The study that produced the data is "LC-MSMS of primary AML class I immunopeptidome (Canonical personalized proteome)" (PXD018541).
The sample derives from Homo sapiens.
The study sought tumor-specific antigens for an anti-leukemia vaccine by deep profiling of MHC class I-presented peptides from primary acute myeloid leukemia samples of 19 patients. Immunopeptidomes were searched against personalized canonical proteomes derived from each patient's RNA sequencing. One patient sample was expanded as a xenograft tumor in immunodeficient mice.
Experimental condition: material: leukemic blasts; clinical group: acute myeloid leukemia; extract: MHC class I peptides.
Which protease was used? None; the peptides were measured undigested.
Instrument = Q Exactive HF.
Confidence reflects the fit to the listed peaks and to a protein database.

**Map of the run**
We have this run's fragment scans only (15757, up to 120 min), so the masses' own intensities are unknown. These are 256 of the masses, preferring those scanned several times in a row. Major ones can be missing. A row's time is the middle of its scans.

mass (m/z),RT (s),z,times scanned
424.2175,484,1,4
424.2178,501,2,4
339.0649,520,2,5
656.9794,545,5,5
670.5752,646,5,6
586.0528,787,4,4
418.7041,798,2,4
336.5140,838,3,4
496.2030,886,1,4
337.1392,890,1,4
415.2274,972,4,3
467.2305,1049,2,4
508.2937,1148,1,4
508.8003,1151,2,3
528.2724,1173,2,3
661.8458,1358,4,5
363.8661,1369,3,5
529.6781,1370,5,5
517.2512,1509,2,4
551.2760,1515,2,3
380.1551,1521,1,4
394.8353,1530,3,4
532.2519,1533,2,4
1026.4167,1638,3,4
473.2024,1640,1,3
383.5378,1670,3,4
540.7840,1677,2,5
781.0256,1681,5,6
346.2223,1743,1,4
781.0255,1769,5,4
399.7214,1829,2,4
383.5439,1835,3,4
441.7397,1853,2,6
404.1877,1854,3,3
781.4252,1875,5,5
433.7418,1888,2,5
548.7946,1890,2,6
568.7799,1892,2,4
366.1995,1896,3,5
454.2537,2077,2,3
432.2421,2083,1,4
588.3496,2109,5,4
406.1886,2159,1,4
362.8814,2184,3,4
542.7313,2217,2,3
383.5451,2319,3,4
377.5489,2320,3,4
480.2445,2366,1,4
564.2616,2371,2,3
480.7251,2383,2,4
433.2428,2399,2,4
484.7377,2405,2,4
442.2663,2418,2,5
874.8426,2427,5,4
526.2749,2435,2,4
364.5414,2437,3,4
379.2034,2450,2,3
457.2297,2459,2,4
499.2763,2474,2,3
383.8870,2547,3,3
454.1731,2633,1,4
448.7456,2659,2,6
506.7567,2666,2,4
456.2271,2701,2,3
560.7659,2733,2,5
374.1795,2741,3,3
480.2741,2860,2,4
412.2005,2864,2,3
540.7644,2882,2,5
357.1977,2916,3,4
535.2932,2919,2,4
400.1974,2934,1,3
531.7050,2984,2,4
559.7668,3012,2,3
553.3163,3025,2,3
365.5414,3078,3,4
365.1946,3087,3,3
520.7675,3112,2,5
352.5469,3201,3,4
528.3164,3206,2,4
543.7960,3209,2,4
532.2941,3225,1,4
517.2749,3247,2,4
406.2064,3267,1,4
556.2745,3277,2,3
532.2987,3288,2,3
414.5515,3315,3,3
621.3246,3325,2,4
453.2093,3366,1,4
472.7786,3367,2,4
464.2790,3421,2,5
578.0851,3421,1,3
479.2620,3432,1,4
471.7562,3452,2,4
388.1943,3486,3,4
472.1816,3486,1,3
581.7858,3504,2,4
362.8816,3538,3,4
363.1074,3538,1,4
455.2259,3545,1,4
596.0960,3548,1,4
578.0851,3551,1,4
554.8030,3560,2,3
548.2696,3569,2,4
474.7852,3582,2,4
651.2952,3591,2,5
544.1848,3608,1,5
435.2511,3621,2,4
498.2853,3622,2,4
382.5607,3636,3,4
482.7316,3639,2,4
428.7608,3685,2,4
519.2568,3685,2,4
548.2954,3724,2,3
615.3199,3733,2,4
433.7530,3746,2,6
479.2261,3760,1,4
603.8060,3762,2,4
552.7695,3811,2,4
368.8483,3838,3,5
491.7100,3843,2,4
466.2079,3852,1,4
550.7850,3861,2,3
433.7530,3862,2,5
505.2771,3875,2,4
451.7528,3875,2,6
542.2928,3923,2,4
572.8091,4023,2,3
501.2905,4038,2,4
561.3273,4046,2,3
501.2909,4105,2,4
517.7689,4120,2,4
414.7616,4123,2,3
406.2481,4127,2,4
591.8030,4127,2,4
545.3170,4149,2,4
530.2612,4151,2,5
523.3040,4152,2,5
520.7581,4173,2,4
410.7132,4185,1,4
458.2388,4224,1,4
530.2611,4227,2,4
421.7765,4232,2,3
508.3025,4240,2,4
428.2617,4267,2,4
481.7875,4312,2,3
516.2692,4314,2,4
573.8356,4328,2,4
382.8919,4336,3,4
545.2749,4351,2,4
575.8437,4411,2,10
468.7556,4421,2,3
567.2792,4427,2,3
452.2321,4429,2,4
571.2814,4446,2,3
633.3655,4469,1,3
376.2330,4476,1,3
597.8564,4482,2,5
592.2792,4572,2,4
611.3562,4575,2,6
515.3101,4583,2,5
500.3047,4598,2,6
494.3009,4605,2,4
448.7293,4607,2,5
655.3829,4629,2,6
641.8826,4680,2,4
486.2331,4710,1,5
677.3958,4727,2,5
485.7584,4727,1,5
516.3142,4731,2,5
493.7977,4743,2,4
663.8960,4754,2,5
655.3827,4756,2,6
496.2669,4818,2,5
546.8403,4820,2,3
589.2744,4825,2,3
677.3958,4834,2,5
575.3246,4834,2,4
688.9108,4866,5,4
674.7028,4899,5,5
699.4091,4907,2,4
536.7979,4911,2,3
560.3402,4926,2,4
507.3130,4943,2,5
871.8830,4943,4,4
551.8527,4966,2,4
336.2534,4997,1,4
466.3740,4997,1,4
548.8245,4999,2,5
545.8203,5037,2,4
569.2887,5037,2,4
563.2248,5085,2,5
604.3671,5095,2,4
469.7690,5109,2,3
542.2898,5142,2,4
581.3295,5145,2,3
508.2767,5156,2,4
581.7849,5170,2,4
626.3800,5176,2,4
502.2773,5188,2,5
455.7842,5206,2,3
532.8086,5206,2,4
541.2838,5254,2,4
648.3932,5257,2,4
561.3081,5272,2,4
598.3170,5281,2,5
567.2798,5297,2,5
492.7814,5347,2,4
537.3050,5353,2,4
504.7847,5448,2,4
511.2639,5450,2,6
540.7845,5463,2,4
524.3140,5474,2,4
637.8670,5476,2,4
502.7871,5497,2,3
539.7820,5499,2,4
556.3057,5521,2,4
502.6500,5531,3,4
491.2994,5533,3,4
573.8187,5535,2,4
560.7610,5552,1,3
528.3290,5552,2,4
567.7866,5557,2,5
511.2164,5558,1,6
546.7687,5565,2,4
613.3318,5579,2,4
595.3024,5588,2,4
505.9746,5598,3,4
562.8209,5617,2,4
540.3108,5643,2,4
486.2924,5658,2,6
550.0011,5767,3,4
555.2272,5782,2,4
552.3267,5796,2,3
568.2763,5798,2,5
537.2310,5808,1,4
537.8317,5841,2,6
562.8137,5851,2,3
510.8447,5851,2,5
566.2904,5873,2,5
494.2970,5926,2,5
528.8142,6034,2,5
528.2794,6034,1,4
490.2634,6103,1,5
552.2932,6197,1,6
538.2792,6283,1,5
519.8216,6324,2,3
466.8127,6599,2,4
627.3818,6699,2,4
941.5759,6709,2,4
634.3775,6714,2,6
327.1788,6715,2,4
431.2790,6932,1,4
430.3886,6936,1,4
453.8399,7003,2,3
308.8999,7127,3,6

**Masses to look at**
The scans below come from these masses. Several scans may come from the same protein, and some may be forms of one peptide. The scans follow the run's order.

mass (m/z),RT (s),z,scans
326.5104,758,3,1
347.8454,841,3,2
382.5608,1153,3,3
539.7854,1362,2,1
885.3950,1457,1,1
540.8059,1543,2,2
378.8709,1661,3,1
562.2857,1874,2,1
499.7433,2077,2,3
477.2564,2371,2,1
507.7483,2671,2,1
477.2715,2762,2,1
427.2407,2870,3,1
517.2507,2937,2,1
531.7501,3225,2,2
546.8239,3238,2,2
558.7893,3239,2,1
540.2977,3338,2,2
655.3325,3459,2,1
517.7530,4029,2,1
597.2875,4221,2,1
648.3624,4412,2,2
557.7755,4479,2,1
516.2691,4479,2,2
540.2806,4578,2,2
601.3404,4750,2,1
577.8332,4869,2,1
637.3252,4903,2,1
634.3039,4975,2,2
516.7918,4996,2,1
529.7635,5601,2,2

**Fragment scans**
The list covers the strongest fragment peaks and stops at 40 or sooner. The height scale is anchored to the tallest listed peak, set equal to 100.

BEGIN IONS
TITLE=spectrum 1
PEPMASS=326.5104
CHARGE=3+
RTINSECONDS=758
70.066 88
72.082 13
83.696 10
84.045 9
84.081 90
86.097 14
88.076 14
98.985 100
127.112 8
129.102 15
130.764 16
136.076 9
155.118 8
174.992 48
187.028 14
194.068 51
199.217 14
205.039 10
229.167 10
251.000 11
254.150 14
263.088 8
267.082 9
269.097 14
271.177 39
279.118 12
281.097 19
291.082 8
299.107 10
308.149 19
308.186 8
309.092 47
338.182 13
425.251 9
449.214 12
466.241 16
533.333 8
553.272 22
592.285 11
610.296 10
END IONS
What it could be:
1. KAAPGSQRY | almost certain
Peak assignments: y2 (338.182), y3 (466.241), y4 (553.272), y5 (610.296), b3 (271.177), b5 (425.251), y3-NH3 (449.214), y5-H2O (592.285), b3-NH3 (254.150), immonium P (70.066), immonium Q-NH3 (84.045), immonium K-NH3 (84.081), immonium Y (136.076)

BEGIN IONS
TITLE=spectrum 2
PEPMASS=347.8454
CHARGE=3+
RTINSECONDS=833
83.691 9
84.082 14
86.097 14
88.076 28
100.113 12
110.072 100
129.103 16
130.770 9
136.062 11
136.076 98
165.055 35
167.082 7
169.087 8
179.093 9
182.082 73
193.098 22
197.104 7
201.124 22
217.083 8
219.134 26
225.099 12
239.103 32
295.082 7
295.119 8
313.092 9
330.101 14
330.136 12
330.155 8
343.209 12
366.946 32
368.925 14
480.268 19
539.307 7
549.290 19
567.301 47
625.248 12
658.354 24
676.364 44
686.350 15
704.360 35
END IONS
What it could be:
1. RVSHSHVGY | almost certain
Peak assignments: y1 (182.082), y2 (239.103), b3 (343.209), b4 (480.268), b5 (567.301), b6 (704.360), b5-H2O (549.290), b6-H2O (686.350), a5 (539.307), a6 (676.364), internal-SH-CO (197.104), internal-SH (225.099), immonium H (110.072), immonium Y (136.076)

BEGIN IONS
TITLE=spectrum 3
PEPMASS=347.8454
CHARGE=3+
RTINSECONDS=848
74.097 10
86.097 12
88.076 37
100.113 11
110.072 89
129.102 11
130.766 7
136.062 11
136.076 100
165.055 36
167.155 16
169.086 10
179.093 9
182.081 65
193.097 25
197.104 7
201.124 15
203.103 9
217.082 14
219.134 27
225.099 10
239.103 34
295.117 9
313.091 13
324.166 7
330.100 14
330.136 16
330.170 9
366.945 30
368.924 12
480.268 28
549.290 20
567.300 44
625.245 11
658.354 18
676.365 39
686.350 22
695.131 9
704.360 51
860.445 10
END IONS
The same precursor as scan 2 and at about the same time. Shared peaks include scan 2's b4, b5, b6, y1 and y2.
What it could be:
1. RVSHSHVGY | almost certain
Peak assignments: y1 (182.081), y2 (239.103), b4 (480.268), b5 (567.300), b6 (704.360), b8 (860.445), b5-H2O (549.290), b6-H2O (686.350), a6 (676.365), internal-SH-CO (197.104), internal-SH (225.099), internal-VSH (324.166), immonium H (110.072), immonium Y (136.076)

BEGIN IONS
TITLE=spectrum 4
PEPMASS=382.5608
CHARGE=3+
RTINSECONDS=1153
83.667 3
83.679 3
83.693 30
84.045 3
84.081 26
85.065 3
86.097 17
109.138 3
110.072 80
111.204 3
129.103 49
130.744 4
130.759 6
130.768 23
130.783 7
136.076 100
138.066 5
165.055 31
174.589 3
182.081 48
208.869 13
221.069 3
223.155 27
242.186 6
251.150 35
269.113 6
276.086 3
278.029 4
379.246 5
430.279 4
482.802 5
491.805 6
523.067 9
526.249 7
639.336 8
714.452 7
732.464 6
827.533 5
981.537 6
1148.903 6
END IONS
What it could be:
1. HLKKLKESY | almost certain
Peak assignments: y1 (182.081), y2 (269.113), y4 (526.249), y5 (639.336), b2 (251.150), b3 (379.246), b8²⁺ (482.802), b7-H2O²⁺ (430.279), a2 (223.155), internal-LK (242.186), immonium E-H2O (84.045), immonium K-NH3 (84.081), immonium L/I (86.097), immonium H (110.072), immonium Y (136.076)

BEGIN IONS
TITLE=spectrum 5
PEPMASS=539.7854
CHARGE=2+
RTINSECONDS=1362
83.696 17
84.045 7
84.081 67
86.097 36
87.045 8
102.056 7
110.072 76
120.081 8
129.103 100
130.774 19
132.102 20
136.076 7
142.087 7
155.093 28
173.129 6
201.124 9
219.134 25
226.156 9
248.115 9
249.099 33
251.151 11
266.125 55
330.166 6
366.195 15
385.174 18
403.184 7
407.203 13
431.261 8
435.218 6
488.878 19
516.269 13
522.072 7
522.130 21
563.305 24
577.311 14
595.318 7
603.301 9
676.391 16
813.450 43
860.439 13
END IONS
What it could be:
1. HQHLSKESL | almost certain
Peak assignments: y1 (132.102), y2 (219.134), y5 (563.305), y6 (676.391), y7 (813.450), b2 (266.125), b3 (403.184), b4 (516.269), b5 (603.301), b7 (860.439), y2-H2O (201.124), y3-H2O (330.166), b2-H2O (248.115), b2-NH3 (249.099), b3-H2O (385.174), internal-HL (251.151), immonium E-H2O (84.045), immonium K-NH3 (84.081), immonium L/I (86.097), immonium E (102.056), immonium H (110.072)

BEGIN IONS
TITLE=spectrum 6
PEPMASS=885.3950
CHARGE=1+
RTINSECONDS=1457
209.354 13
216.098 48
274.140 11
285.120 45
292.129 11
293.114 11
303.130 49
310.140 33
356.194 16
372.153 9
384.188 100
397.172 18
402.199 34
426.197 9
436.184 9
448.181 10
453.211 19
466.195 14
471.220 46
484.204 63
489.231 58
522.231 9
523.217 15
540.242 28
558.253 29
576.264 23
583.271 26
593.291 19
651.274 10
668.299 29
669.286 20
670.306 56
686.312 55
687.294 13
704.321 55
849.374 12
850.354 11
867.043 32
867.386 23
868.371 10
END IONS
What it could be:
1. SQSVSSQY | almost certain
Peak assignments: y2 (310.140), y3 (397.172), y4 (484.204), y5 (583.271), y6 (670.306), b2 (216.098), b3 (303.130), b4 (402.199), b5 (489.231), b6 (576.264), b7 (704.321), y2-H2O (292.129), y4-H2O (466.195), b4-H2O (384.188), b5-H2O (471.220), b6-H2O (558.253), b7-H2O (686.312), b7-NH3 (687.294), parent-H2O (867.386), parent-NH3 (868.371), internal-SVS (274.140)

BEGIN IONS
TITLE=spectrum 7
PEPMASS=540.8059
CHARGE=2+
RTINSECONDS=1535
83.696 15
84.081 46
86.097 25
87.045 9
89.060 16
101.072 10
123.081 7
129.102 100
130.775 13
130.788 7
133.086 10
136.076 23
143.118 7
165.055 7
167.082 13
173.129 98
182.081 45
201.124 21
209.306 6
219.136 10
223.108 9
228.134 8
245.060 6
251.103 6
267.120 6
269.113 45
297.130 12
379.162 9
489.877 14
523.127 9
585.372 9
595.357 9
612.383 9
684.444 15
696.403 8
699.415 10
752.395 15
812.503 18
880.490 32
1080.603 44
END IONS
What it could be:
1. SLKKQVQSY | almost certain
Peak assignments: y1 (182.081), y2 (269.113), y6 (752.395), y7 (880.490), b2 (201.124), b5 (585.372), b6 (684.444), b7 (812.503), y2-H2O (251.103), y3-H2O (379.162), a2 (173.129), parent (1080.603), internal-QV (228.134), immonium K-NH3 (84.081), immonium L/I (86.097), immonium Q (101.072), immonium Y (136.076)

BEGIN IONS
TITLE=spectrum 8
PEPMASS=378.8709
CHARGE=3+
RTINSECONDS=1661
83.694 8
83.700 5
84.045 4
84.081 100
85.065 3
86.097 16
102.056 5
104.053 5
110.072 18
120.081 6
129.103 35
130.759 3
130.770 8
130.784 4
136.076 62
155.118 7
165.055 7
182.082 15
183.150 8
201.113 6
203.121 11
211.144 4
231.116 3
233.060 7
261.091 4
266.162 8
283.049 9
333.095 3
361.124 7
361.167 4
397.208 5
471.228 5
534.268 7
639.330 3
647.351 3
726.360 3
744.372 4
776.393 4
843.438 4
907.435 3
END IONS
What it could be:
1. KVMEIHSKY | more likely than not
2. KVMELHKSY | less likely
Different peptides fit this precursor.
Peak assignments (best match): y1 (182.082), y3 (397.208), y4 (534.268), y5 (647.351), y6 (776.393), y7 (907.435), b2-NH3 (211.144), b4-NH3 (471.228), immonium E-H2O (84.045), immonium K-NH3 (84.081), immonium L/I (86.097), immonium E (102.056), immonium M (104.053), immonium H (110.072), immonium Y (136.076)

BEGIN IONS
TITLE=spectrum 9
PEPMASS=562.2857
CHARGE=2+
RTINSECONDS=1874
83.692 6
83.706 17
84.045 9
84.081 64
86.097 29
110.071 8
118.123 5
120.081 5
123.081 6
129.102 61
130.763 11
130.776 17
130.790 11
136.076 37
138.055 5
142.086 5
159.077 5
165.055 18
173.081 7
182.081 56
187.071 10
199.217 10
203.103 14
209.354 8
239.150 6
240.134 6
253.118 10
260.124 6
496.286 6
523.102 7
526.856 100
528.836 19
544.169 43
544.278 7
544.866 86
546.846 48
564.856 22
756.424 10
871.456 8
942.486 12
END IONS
What it could be:
1. KQKELEDAY | highly likely
Peak assignments: y1 (182.081), y2 (253.118), b6 (756.424), b7 (871.456), b8 (942.486), b2-H2O (239.150), b2-NH3 (240.134), b4-H2O (496.286), immonium E-H2O (84.045), immonium K-NH3 (84.081), immonium L/I (86.097), immonium Y (136.076)

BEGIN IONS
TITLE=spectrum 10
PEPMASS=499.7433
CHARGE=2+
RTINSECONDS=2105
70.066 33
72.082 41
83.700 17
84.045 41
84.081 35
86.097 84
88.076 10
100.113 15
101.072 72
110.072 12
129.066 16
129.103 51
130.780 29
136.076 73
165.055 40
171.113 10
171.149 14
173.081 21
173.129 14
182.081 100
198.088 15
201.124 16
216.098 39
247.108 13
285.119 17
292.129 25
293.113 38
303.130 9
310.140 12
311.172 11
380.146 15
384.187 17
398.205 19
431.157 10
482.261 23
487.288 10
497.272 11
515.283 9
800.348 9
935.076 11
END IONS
What it could be:
1. LSQSVSSQY | highly likely
Peak assignments: y1 (182.081), y2 (310.140), b2 (201.124), b5 (515.283), y2-H2O (292.129), y2-NH3 (293.113), y3-NH3 (380.146), b3-H2O (311.172), b4-H2O (398.205), b5-H2O (497.272), a2 (173.129), a5 (487.288), internal-SQ-H2O (198.088), internal-SQ (216.098), internal-SQS-H2O (285.119), internal-SQS (303.130), immonium V (72.082), immonium Q-NH3 (84.045), immonium L/I (86.097), immonium Q (101.072), immonium Y (136.076)

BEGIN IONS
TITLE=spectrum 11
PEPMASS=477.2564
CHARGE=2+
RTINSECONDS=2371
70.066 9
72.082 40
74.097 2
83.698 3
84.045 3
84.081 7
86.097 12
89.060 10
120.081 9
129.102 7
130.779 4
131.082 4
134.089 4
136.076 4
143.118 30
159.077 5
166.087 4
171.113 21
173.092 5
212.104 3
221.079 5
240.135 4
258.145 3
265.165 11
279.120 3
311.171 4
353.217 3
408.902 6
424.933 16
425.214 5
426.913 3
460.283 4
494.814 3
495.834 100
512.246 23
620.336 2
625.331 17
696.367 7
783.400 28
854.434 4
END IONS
What it could be:
1. VASALSSRY | almost certain
Peak assignments: y3 (425.214), y4 (512.246), y5 (625.331), y6 (696.367), y7 (783.400), y8 (854.434), b2 (171.113), b3 (258.145), b3-H2O (240.135), b4-H2O (311.171), a2 (143.118), internal-AS-CO (131.082), internal-AS (159.077), immonium V (72.082), immonium L/I (86.097), immonium Y (136.076)

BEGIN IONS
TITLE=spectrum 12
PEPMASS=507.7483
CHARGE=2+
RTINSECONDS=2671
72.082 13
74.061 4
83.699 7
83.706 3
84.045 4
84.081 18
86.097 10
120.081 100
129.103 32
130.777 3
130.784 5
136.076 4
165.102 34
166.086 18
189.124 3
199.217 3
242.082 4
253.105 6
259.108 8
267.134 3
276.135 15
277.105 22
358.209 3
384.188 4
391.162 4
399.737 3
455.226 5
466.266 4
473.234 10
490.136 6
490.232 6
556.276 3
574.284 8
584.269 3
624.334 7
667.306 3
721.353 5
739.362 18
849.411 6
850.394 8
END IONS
What it could be:
1. FQDGTKATF | almost certain
Peak assignments: y1 (166.086), y2 (267.134), y4 (466.266), y6 (624.334), y7 (739.362), b2 (276.135), b3 (391.162), b8 (849.411), y7-H2O (721.353), y8-NH3 (850.394), b2-NH3 (259.108), internal-GTKA (358.209), immonium T (74.061), immonium Q-NH3 (84.045), immonium K-NH3 (84.081), immonium F (120.081)

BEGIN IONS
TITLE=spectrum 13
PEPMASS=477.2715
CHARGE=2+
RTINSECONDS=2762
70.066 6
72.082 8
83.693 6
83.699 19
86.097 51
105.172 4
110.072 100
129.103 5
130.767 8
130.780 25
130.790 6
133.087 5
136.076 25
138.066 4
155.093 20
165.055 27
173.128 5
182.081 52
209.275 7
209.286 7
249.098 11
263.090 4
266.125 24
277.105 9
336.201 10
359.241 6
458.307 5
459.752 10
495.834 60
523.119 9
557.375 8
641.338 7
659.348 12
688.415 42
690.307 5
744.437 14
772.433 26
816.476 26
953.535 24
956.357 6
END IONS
What it could be:
1. HQMVVRAL | almost certain
Peak assignments: y3 (359.241), y4 (458.307), y5 (557.375), y6 (688.415), y7 (816.476), b2 (266.125), y6-NH3²⁺ (336.201), b2-NH3 (249.098), parent (953.535), immonium V (72.082), immonium L/I (86.097), immonium H (110.072)

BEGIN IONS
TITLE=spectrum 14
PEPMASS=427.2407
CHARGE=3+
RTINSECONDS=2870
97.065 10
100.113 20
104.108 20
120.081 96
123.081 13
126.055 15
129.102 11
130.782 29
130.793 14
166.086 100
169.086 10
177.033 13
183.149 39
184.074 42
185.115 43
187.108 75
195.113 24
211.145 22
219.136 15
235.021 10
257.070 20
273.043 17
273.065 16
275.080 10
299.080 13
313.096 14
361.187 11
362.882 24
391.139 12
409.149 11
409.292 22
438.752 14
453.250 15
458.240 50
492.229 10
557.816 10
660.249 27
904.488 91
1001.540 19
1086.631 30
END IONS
What it could be:
1. KYRRYHPLF | more likely than not
Peak assignments: y1 (166.086), b6 (904.488), b7 (1001.540), b8²⁺ (557.816), immonium F (120.081)

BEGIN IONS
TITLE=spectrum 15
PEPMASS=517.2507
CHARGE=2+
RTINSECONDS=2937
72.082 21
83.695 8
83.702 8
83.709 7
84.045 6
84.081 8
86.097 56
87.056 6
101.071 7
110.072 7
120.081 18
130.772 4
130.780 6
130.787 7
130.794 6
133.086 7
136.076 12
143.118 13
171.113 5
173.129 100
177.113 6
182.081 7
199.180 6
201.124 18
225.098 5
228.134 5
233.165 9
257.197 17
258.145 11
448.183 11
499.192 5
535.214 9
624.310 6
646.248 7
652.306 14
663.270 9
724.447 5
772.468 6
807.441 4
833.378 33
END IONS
What it could be:
1. SLGLQSHEY | almost certain
Peak assignments: y1 (182.081), y3 (448.183), y4 (535.214), y5 (663.270), y7 (833.378), b2 (201.124), b3 (258.145), y5-NH3 (646.248), a2 (173.129), internal-LG-CO (143.118), internal-LG (171.113), internal-SH (225.098), immonium E-H2O (84.045), immonium L/I (86.097), immonium Q (101.071), immonium H (110.072), immonium Y (136.076)

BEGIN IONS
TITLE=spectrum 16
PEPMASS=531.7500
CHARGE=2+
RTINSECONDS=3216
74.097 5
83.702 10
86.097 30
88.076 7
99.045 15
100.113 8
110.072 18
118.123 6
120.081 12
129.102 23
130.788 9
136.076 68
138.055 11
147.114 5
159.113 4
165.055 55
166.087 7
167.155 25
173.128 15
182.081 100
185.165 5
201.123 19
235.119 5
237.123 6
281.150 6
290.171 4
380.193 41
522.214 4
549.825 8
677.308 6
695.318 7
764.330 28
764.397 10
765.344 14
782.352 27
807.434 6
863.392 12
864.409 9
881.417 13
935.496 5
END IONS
What it could be:
1. IEHPSMSVY | highly likely
Peak assignments: y1 (182.081), y2 (281.150), b3 (380.193), b6 (695.318), b7 (782.352), b8 (881.417), b6-H2O (677.308), internal-HP (235.119), immonium L/I (86.097), immonium H (110.072), immonium Y (136.076)

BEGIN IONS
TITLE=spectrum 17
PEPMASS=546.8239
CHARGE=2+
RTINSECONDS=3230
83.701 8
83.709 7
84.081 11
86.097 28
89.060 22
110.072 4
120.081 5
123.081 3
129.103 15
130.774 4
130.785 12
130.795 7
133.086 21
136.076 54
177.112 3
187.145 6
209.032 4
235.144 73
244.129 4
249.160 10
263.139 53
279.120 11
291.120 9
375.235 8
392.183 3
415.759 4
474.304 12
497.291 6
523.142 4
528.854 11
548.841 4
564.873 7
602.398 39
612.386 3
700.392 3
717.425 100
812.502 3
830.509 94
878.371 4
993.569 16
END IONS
What it could be:
1. VYIDKVRSL | almost certain
Peak assignments: y3 (375.235), y4 (474.304), y5 (602.398), y6 (717.425), y7 (830.509), y7²⁺ (415.759), y8 (993.569), y8²⁺ (497.291), b2 (263.139), y7-H2O (812.502), a2 (235.144), internal-DK (244.129), internal-YID (392.183), immonium K-NH3 (84.081), immonium L/I (86.097), immonium Y (136.076)

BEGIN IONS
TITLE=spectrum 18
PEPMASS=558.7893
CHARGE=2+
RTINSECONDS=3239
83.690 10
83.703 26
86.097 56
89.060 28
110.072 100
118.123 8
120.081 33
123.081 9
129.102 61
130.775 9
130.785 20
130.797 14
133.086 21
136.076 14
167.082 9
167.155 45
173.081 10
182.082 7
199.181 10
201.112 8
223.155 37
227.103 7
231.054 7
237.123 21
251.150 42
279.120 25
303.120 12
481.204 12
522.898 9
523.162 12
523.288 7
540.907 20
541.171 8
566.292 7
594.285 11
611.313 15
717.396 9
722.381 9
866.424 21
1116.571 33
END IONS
What it could be:
1. HLDDLKGTFA | almost certain
Peak assignments: y2 (237.123), y5 (523.288), y8 (866.424), b2 (251.150), b4 (481.204), b5 (594.285), b6 (722.381), a2 (223.155), a5 (566.292), parent (1116.571), immonium L/I (86.097), immonium H (110.072), immonium F (120.081)

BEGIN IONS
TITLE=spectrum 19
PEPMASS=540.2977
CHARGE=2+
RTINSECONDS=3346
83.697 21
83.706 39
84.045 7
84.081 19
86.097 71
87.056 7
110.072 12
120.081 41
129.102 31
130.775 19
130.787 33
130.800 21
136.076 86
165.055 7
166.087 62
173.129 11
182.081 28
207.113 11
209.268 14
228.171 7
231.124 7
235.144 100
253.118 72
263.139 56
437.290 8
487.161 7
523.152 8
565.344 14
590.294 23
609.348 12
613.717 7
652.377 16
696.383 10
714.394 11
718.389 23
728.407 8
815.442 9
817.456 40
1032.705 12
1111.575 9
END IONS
What it could be:
1. VYVKHSISF | almost certain
Peak assignments: y1 (166.087), y2 (253.118), y5 (590.294), y6 (718.389), y7 (817.456), b2 (263.139), b6 (714.394), b5-H2O (609.348), b6-H2O (696.383), a2 (235.144), internal-VK (228.171), immonium K-NH3 (84.081), immonium L/I (86.097), immonium H (110.072), immonium F (120.081), immonium Y (136.076)

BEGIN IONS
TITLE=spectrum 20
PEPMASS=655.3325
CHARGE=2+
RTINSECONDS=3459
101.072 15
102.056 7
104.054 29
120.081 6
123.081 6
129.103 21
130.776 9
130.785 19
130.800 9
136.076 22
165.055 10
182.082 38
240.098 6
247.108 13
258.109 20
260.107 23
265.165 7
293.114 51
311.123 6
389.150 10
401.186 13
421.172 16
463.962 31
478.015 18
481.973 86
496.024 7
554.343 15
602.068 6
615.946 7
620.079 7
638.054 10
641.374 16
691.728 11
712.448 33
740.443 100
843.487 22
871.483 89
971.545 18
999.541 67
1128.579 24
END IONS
What it could be:
1. VQRVASVMQEY | almost certain
Peak assignments: y1 (182.082), y2 (311.123), b5 (554.343), b6 (641.374), b7 (740.443), b8 (871.483), b9 (999.541), b10 (1128.579), y2-H2O (293.114), y3-H2O (421.172), a7 (712.448), a8 (843.487), a9 (971.545), internal-QE-H2O (240.098), internal-QE (258.109), internal-MQ (260.107), internal-MQE (389.150), immonium Q (101.072), immonium E (102.056), immonium M (104.054), immonium Y (136.076)

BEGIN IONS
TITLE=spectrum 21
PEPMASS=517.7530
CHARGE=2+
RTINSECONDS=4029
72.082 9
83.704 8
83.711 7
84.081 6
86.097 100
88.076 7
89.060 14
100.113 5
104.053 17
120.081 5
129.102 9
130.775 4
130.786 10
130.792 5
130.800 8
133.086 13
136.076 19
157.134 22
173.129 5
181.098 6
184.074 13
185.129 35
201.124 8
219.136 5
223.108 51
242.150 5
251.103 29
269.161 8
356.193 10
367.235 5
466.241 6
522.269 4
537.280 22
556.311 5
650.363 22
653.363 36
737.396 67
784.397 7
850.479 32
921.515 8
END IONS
What it could be:
1. SYMPTVSHL | almost certain
Peak assignments: y2 (269.161), y3 (356.193), y5 (556.311), y6 (653.363), y7 (784.397), b2 (251.103), a2 (223.108), internal-TV-CO (173.129), internal-TV (201.124), internal-PTVSH (522.269), immonium V (72.082), immonium L/I (86.097), immonium M (104.053), immonium Y (136.076)
Apparently also in the isolation window: IAISLAQRY (2+, m/z 517.80): b2 (185.129), y3 (466.241), y4 (537.280), y5 (650.363), y6 (737.396), y7 (850.479), y8 (921.515)

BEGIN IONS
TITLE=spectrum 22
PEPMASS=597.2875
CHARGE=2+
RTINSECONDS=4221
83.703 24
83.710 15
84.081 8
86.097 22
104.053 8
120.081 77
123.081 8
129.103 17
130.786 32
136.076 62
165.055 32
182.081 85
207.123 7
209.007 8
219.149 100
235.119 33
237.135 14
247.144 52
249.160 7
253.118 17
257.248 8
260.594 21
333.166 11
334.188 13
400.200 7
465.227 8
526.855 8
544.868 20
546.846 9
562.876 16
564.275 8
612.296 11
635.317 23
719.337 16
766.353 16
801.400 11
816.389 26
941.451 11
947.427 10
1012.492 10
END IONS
What it could be:
1. VFMPHVTEAY | almost certain
Peak assignments: y1 (182.081), y2 (253.118), y6 (719.337), y7 (816.389), y8 (947.427), b2 (247.144), b5 (612.296), b8 (941.451), b9 (1012.492), a2 (219.149), internal-PH-CO (207.123), internal-PH (235.119), internal-HV (237.135), internal-PHV (334.188), internal-MPHV (465.227), internal-PHVTE (564.275), internal-PHVTEA (635.317), immonium M (104.053), immonium F (120.081), immonium Y (136.076)

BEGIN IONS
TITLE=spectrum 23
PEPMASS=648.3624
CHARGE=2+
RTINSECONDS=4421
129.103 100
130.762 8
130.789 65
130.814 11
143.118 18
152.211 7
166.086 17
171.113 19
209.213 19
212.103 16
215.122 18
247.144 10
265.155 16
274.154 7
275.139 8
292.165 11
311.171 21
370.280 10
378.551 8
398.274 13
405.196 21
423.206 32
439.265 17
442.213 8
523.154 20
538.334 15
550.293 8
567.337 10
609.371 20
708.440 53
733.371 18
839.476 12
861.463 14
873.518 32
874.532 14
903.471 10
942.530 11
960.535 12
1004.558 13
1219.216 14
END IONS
What it could be:
1. KYMPNVKVAVF | almost certain
Peak assignments: y1 (166.086), y2 (265.155), y8 (873.518), y9 (1004.558), b2 (292.165), b3 (423.206), b6 (733.371), b7 (861.463), b8 (960.535), y2-H2O (247.144), b2-H2O (274.154), b2-NH3 (275.139), b3-H2O (405.196), b8-H2O (942.530), internal-PNV (311.171), internal-VKVA (398.274), internal-PNVK (439.265), internal-MPNV (442.213), internal-PNVKV (538.334), internal-PNVKVA (609.371)

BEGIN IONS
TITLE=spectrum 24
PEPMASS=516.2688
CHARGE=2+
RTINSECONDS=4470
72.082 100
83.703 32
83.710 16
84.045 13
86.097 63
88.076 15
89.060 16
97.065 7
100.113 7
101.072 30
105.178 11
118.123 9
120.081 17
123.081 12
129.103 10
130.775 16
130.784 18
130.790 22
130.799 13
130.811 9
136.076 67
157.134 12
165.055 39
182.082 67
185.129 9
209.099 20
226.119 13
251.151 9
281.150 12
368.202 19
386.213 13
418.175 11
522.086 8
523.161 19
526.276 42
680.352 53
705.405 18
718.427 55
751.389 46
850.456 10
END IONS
What it could be:
1. HLQFPGAVY | almost certain
Peak assignments: y1 (182.082), y2 (281.150), b2 (251.151), b4 (526.276), b6 (680.352), b7 (751.389), b8 (850.456), internal-PGA (226.119), immonium V (72.082), immonium Q-NH3 (84.045), immonium L/I (86.097), immonium Q (101.072), immonium F (120.081), immonium Y (136.076)

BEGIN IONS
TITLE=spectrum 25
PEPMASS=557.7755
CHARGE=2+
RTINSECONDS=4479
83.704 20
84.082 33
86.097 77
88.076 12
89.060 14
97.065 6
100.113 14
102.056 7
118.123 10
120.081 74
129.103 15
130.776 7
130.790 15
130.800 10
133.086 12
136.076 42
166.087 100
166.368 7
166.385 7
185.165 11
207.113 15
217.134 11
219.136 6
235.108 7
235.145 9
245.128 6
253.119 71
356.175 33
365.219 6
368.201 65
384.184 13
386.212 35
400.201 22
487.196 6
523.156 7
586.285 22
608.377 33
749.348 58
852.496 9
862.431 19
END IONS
What it could be:
1. KQAEEYLSF | almost certain
Peak assignments: y1 (166.087), y2 (253.119), b5 (586.285), b6 (749.348), b7 (862.431), y2-H2O (235.108), immonium K-NH3 (84.082), immonium L/I (86.097), immonium E (102.056), immonium F (120.081), immonium Y (136.076)

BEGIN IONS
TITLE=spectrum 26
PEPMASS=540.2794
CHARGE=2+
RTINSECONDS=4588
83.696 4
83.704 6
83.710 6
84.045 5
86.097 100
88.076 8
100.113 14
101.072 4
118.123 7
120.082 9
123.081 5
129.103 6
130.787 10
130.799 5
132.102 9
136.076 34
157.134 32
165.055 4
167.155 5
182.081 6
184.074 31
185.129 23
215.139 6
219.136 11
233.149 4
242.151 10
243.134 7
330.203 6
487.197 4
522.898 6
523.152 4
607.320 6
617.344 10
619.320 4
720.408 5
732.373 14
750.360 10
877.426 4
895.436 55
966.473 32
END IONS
What it could be:
1. LAYDRMPTL | almost certain
Peak assignments: y1 (132.102), y2 (233.149), y3 (330.203), y5 (617.344), y6 (732.373), y7 (895.436), y8 (966.473), b2 (185.129), b5 (619.320), b6 (750.360), y2-H2O (215.139), y7-H2O (877.426), a2 (157.134), immonium L/I (86.097), immonium Y (136.076)

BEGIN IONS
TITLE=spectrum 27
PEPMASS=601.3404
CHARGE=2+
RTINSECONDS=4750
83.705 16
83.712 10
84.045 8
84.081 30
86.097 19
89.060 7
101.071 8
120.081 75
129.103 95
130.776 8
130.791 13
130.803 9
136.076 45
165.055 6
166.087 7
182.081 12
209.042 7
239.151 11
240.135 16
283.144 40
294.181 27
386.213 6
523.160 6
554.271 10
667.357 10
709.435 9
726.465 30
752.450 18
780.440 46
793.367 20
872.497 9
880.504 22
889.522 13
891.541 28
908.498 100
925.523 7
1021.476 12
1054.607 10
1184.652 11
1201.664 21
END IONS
What it could be:
1. FYSRLLQKF | almost certain
Peak assignments: y1 (166.087), y2 (294.181), y7 (891.541), y8 (1054.607), b4 (554.271), b5 (667.357), b6 (780.440), b7 (908.498), a2 (283.144), a6 (752.450), a7 (880.504), immonium Q-NH3 (84.045), immonium K-NH3 (84.081), immonium L/I (86.097), immonium Q (101.071), immonium F (120.081), immonium Y (136.076)

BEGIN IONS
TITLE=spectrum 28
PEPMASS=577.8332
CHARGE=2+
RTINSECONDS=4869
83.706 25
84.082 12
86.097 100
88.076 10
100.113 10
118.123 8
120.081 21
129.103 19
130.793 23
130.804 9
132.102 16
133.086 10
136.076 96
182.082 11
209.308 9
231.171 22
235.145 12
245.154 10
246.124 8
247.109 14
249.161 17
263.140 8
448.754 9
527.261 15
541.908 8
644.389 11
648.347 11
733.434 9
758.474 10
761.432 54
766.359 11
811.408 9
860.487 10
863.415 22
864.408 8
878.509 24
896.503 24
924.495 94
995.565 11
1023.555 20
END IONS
What it could be:
1. LYSRQLYVL | almost certain
Peak assignments: y1 (132.102), y2 (231.171), y7 (878.509), b5 (648.347), b6 (761.432), b7 (924.495), b8 (1023.555), a2 (249.161), a6 (733.434), a7 (896.503), a8 (995.565), internal-YV-CO (235.145), internal-YV (263.140), immonium L/I (86.097), immonium Y (136.076)

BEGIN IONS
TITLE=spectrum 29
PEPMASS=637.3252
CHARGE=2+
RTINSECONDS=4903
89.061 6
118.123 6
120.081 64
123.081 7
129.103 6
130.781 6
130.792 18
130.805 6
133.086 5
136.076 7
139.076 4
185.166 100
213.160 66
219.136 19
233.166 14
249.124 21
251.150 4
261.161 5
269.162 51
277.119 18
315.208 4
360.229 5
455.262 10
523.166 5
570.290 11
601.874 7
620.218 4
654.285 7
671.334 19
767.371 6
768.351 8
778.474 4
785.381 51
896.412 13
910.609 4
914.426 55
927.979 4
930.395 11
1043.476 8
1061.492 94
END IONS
What it could be:
1. VLFENTDSVHL | almost certain
Peak assignments: y2 (269.162), y4 (455.262), y5 (570.290), y6 (671.334), y7 (785.381), y8 (914.426), y9 (1061.492), b2 (213.160), b3 (360.229), y2-H2O (251.150), y7-H2O (767.371), y7-NH3 (768.351), y8-H2O (896.412), y9-H2O (1043.476), a2 (185.166), internal-LF-CO (233.166), internal-FE-CO (249.124), internal-LF (261.161), internal-FE (277.119), immonium F (120.081)

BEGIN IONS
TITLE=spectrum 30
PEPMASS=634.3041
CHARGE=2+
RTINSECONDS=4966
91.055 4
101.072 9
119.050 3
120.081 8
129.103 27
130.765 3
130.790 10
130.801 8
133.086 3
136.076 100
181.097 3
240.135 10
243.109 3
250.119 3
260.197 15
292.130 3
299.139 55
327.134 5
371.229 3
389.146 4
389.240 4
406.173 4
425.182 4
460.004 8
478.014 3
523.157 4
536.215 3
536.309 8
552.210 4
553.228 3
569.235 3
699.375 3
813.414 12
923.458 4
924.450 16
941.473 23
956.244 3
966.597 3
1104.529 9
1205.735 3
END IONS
What it could be:
1. YYQNYFEKL | almost certain
Peak assignments: y2 (260.197), y3 (389.240), y4 (536.309), y5 (699.375), y6 (813.414), y7 (941.473), y8 (1104.529), b2 (327.134), b4 (569.235), y3-H2O (371.229), y7-H2O (923.458), y7-NH3 (924.450), b4-NH3 (552.210), a2 (299.139), internal-QN (243.109), internal-YQ (292.130), internal-YQN (406.173), internal-NYF (425.182), immonium Q (101.072), immonium F (120.081), immonium Y (136.076)

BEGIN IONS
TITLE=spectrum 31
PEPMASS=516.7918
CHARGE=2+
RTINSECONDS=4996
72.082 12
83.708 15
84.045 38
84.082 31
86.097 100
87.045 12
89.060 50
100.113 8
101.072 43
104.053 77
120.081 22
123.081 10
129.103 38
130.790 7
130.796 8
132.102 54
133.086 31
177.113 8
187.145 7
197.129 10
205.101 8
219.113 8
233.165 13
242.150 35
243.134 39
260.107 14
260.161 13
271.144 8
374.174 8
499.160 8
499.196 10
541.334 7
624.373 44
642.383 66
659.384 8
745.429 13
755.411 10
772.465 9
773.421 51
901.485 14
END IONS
What it could be:
1. KLGELTMQL | almost certain
Peak assignments: y1 (132.102), y2 (260.161), b5 (541.334), b6 (642.383), b7 (773.421), b8 (901.485), y2-H2O (242.150), y2-NH3 (243.134), y3-NH3 (374.174), b6-H2O (624.373), b7-H2O (755.411), a7 (745.429), internal-MQ (260.107), immonium E-H2O (84.045), immonium K-NH3 (84.082), immonium L/I (86.097), immonium Q (101.072), immonium M (104.053)

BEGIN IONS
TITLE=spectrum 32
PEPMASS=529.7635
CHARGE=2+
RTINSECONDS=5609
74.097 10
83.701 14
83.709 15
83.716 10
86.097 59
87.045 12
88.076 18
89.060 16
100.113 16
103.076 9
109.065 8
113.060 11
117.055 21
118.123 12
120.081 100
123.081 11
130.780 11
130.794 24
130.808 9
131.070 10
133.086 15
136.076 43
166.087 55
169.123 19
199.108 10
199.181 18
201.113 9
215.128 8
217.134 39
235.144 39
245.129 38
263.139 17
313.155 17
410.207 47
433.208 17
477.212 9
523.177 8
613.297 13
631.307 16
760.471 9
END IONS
What it could be:
1. VYSTPTPFF | almost certain
Peak assignments: y1 (166.087), y2 (313.155), y3 (410.207), b2 (263.139), b2-H2O (245.129), b4-H2O (433.208), b6-H2O (631.307), a2 (235.144), internal-TP (199.108), immonium F (120.081), immonium Y (136.076)

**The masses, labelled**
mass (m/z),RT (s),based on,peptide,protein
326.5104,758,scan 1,KAAPGSQRY,DDOST
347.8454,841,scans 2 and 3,RVSHSHVGY,HSH2D
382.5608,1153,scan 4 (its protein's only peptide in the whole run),HLKKLKESY,SUMO1 (rests on one peptide)
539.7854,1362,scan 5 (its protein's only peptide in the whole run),HQHLSKESL,CHD5 (or a close relative) (rests on one peptide)
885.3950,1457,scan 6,SQSVSSQY,CLNS1A
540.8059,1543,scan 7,SLKKQVQSY,KLHL6
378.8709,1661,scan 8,KVMEIHSKY (uncertain),-
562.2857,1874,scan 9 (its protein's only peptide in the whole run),KQKELEDAY,CCDC124 (rests on one peptide)
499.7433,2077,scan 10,LSQSVSSQY,CLNS1A
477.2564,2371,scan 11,VASALSSRY,HBG2 (or a close relative)
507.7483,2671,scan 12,FQDGTKATF,AIP
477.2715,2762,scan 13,HQMVVRAL,HSH2D
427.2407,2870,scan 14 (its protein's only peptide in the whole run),KYRRYHPLF (uncertain),"ARAP1, if the peptide is right (rests on one peptide)"
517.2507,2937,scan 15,SLGLQSHEY,PLXND1
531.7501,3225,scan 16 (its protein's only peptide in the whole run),IEHPSMSVY,TP53INP1 (or a close relative) (rests on one peptide)
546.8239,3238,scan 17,VYIDKVRSL,LMNB1
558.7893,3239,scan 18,HLDDLKGTFA,HBG2 (or a close relative)
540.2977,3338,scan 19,VYVKHSISF,AP3M1
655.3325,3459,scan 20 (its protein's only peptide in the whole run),VQRVASVMQEY,PSMA2 (rests on one peptide)
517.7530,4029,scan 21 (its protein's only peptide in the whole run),SYMPTVSHL,BSCL2 (rests on one peptide)
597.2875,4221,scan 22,VFMPHVTEAY,UBA7
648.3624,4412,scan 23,KYMPNVKVAVF,DDX39B
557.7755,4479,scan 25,KQAEEYLSF,PCID2
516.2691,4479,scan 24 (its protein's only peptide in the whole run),HLQFPGAVY,CASP9 (rests on one peptide)
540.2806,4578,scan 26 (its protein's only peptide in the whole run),LAYDRMPTL,MLC1 (rests on one peptide)
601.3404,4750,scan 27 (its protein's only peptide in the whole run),FYSRLLQKF,ZWILCH (rests on one peptide)
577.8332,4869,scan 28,LYSRQLYVL,UBA7 (or a close relative)
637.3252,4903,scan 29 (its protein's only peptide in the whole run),VLFENTDSVHL,RBM34 (rests on one peptide)
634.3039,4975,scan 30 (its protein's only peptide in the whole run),YYQNYFEKL,PATL1 (rests on one peptide)
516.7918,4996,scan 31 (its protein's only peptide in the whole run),KLGELTMQL,BACC1 (rests on one peptide)
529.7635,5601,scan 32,VYSTPTPFF,WAS

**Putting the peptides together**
- Scans 2, 3 and 13: 2 peptides of Hematopoietic SH2 domain-containing protein (HSH2D, Q96JZ2). These scans cover residues 59-67 and 310-317 of its 352 residues.
- Scans 6 and 10: 2 peptides of Methylosome subunit pICln (CLNS1A, P54105). These scans cover residues 192-200 of its 237 residues.
- Scans 11 and 18: 2 peptides of Hemoglobin subunit gamma-2 (HBG2, P69892). These scans cover residues 78-87 and 138-146 of its 147 residues. Each could also come from a close relative.
- Scans 22 and 28: 2 peptides of Ubiquitin-like modifier-activating enzyme 7 (UBA7, P41226). These scans cover residues 14-22 and 573-582 of its 1012 residues. 1 of the peptides could also come from a close relative.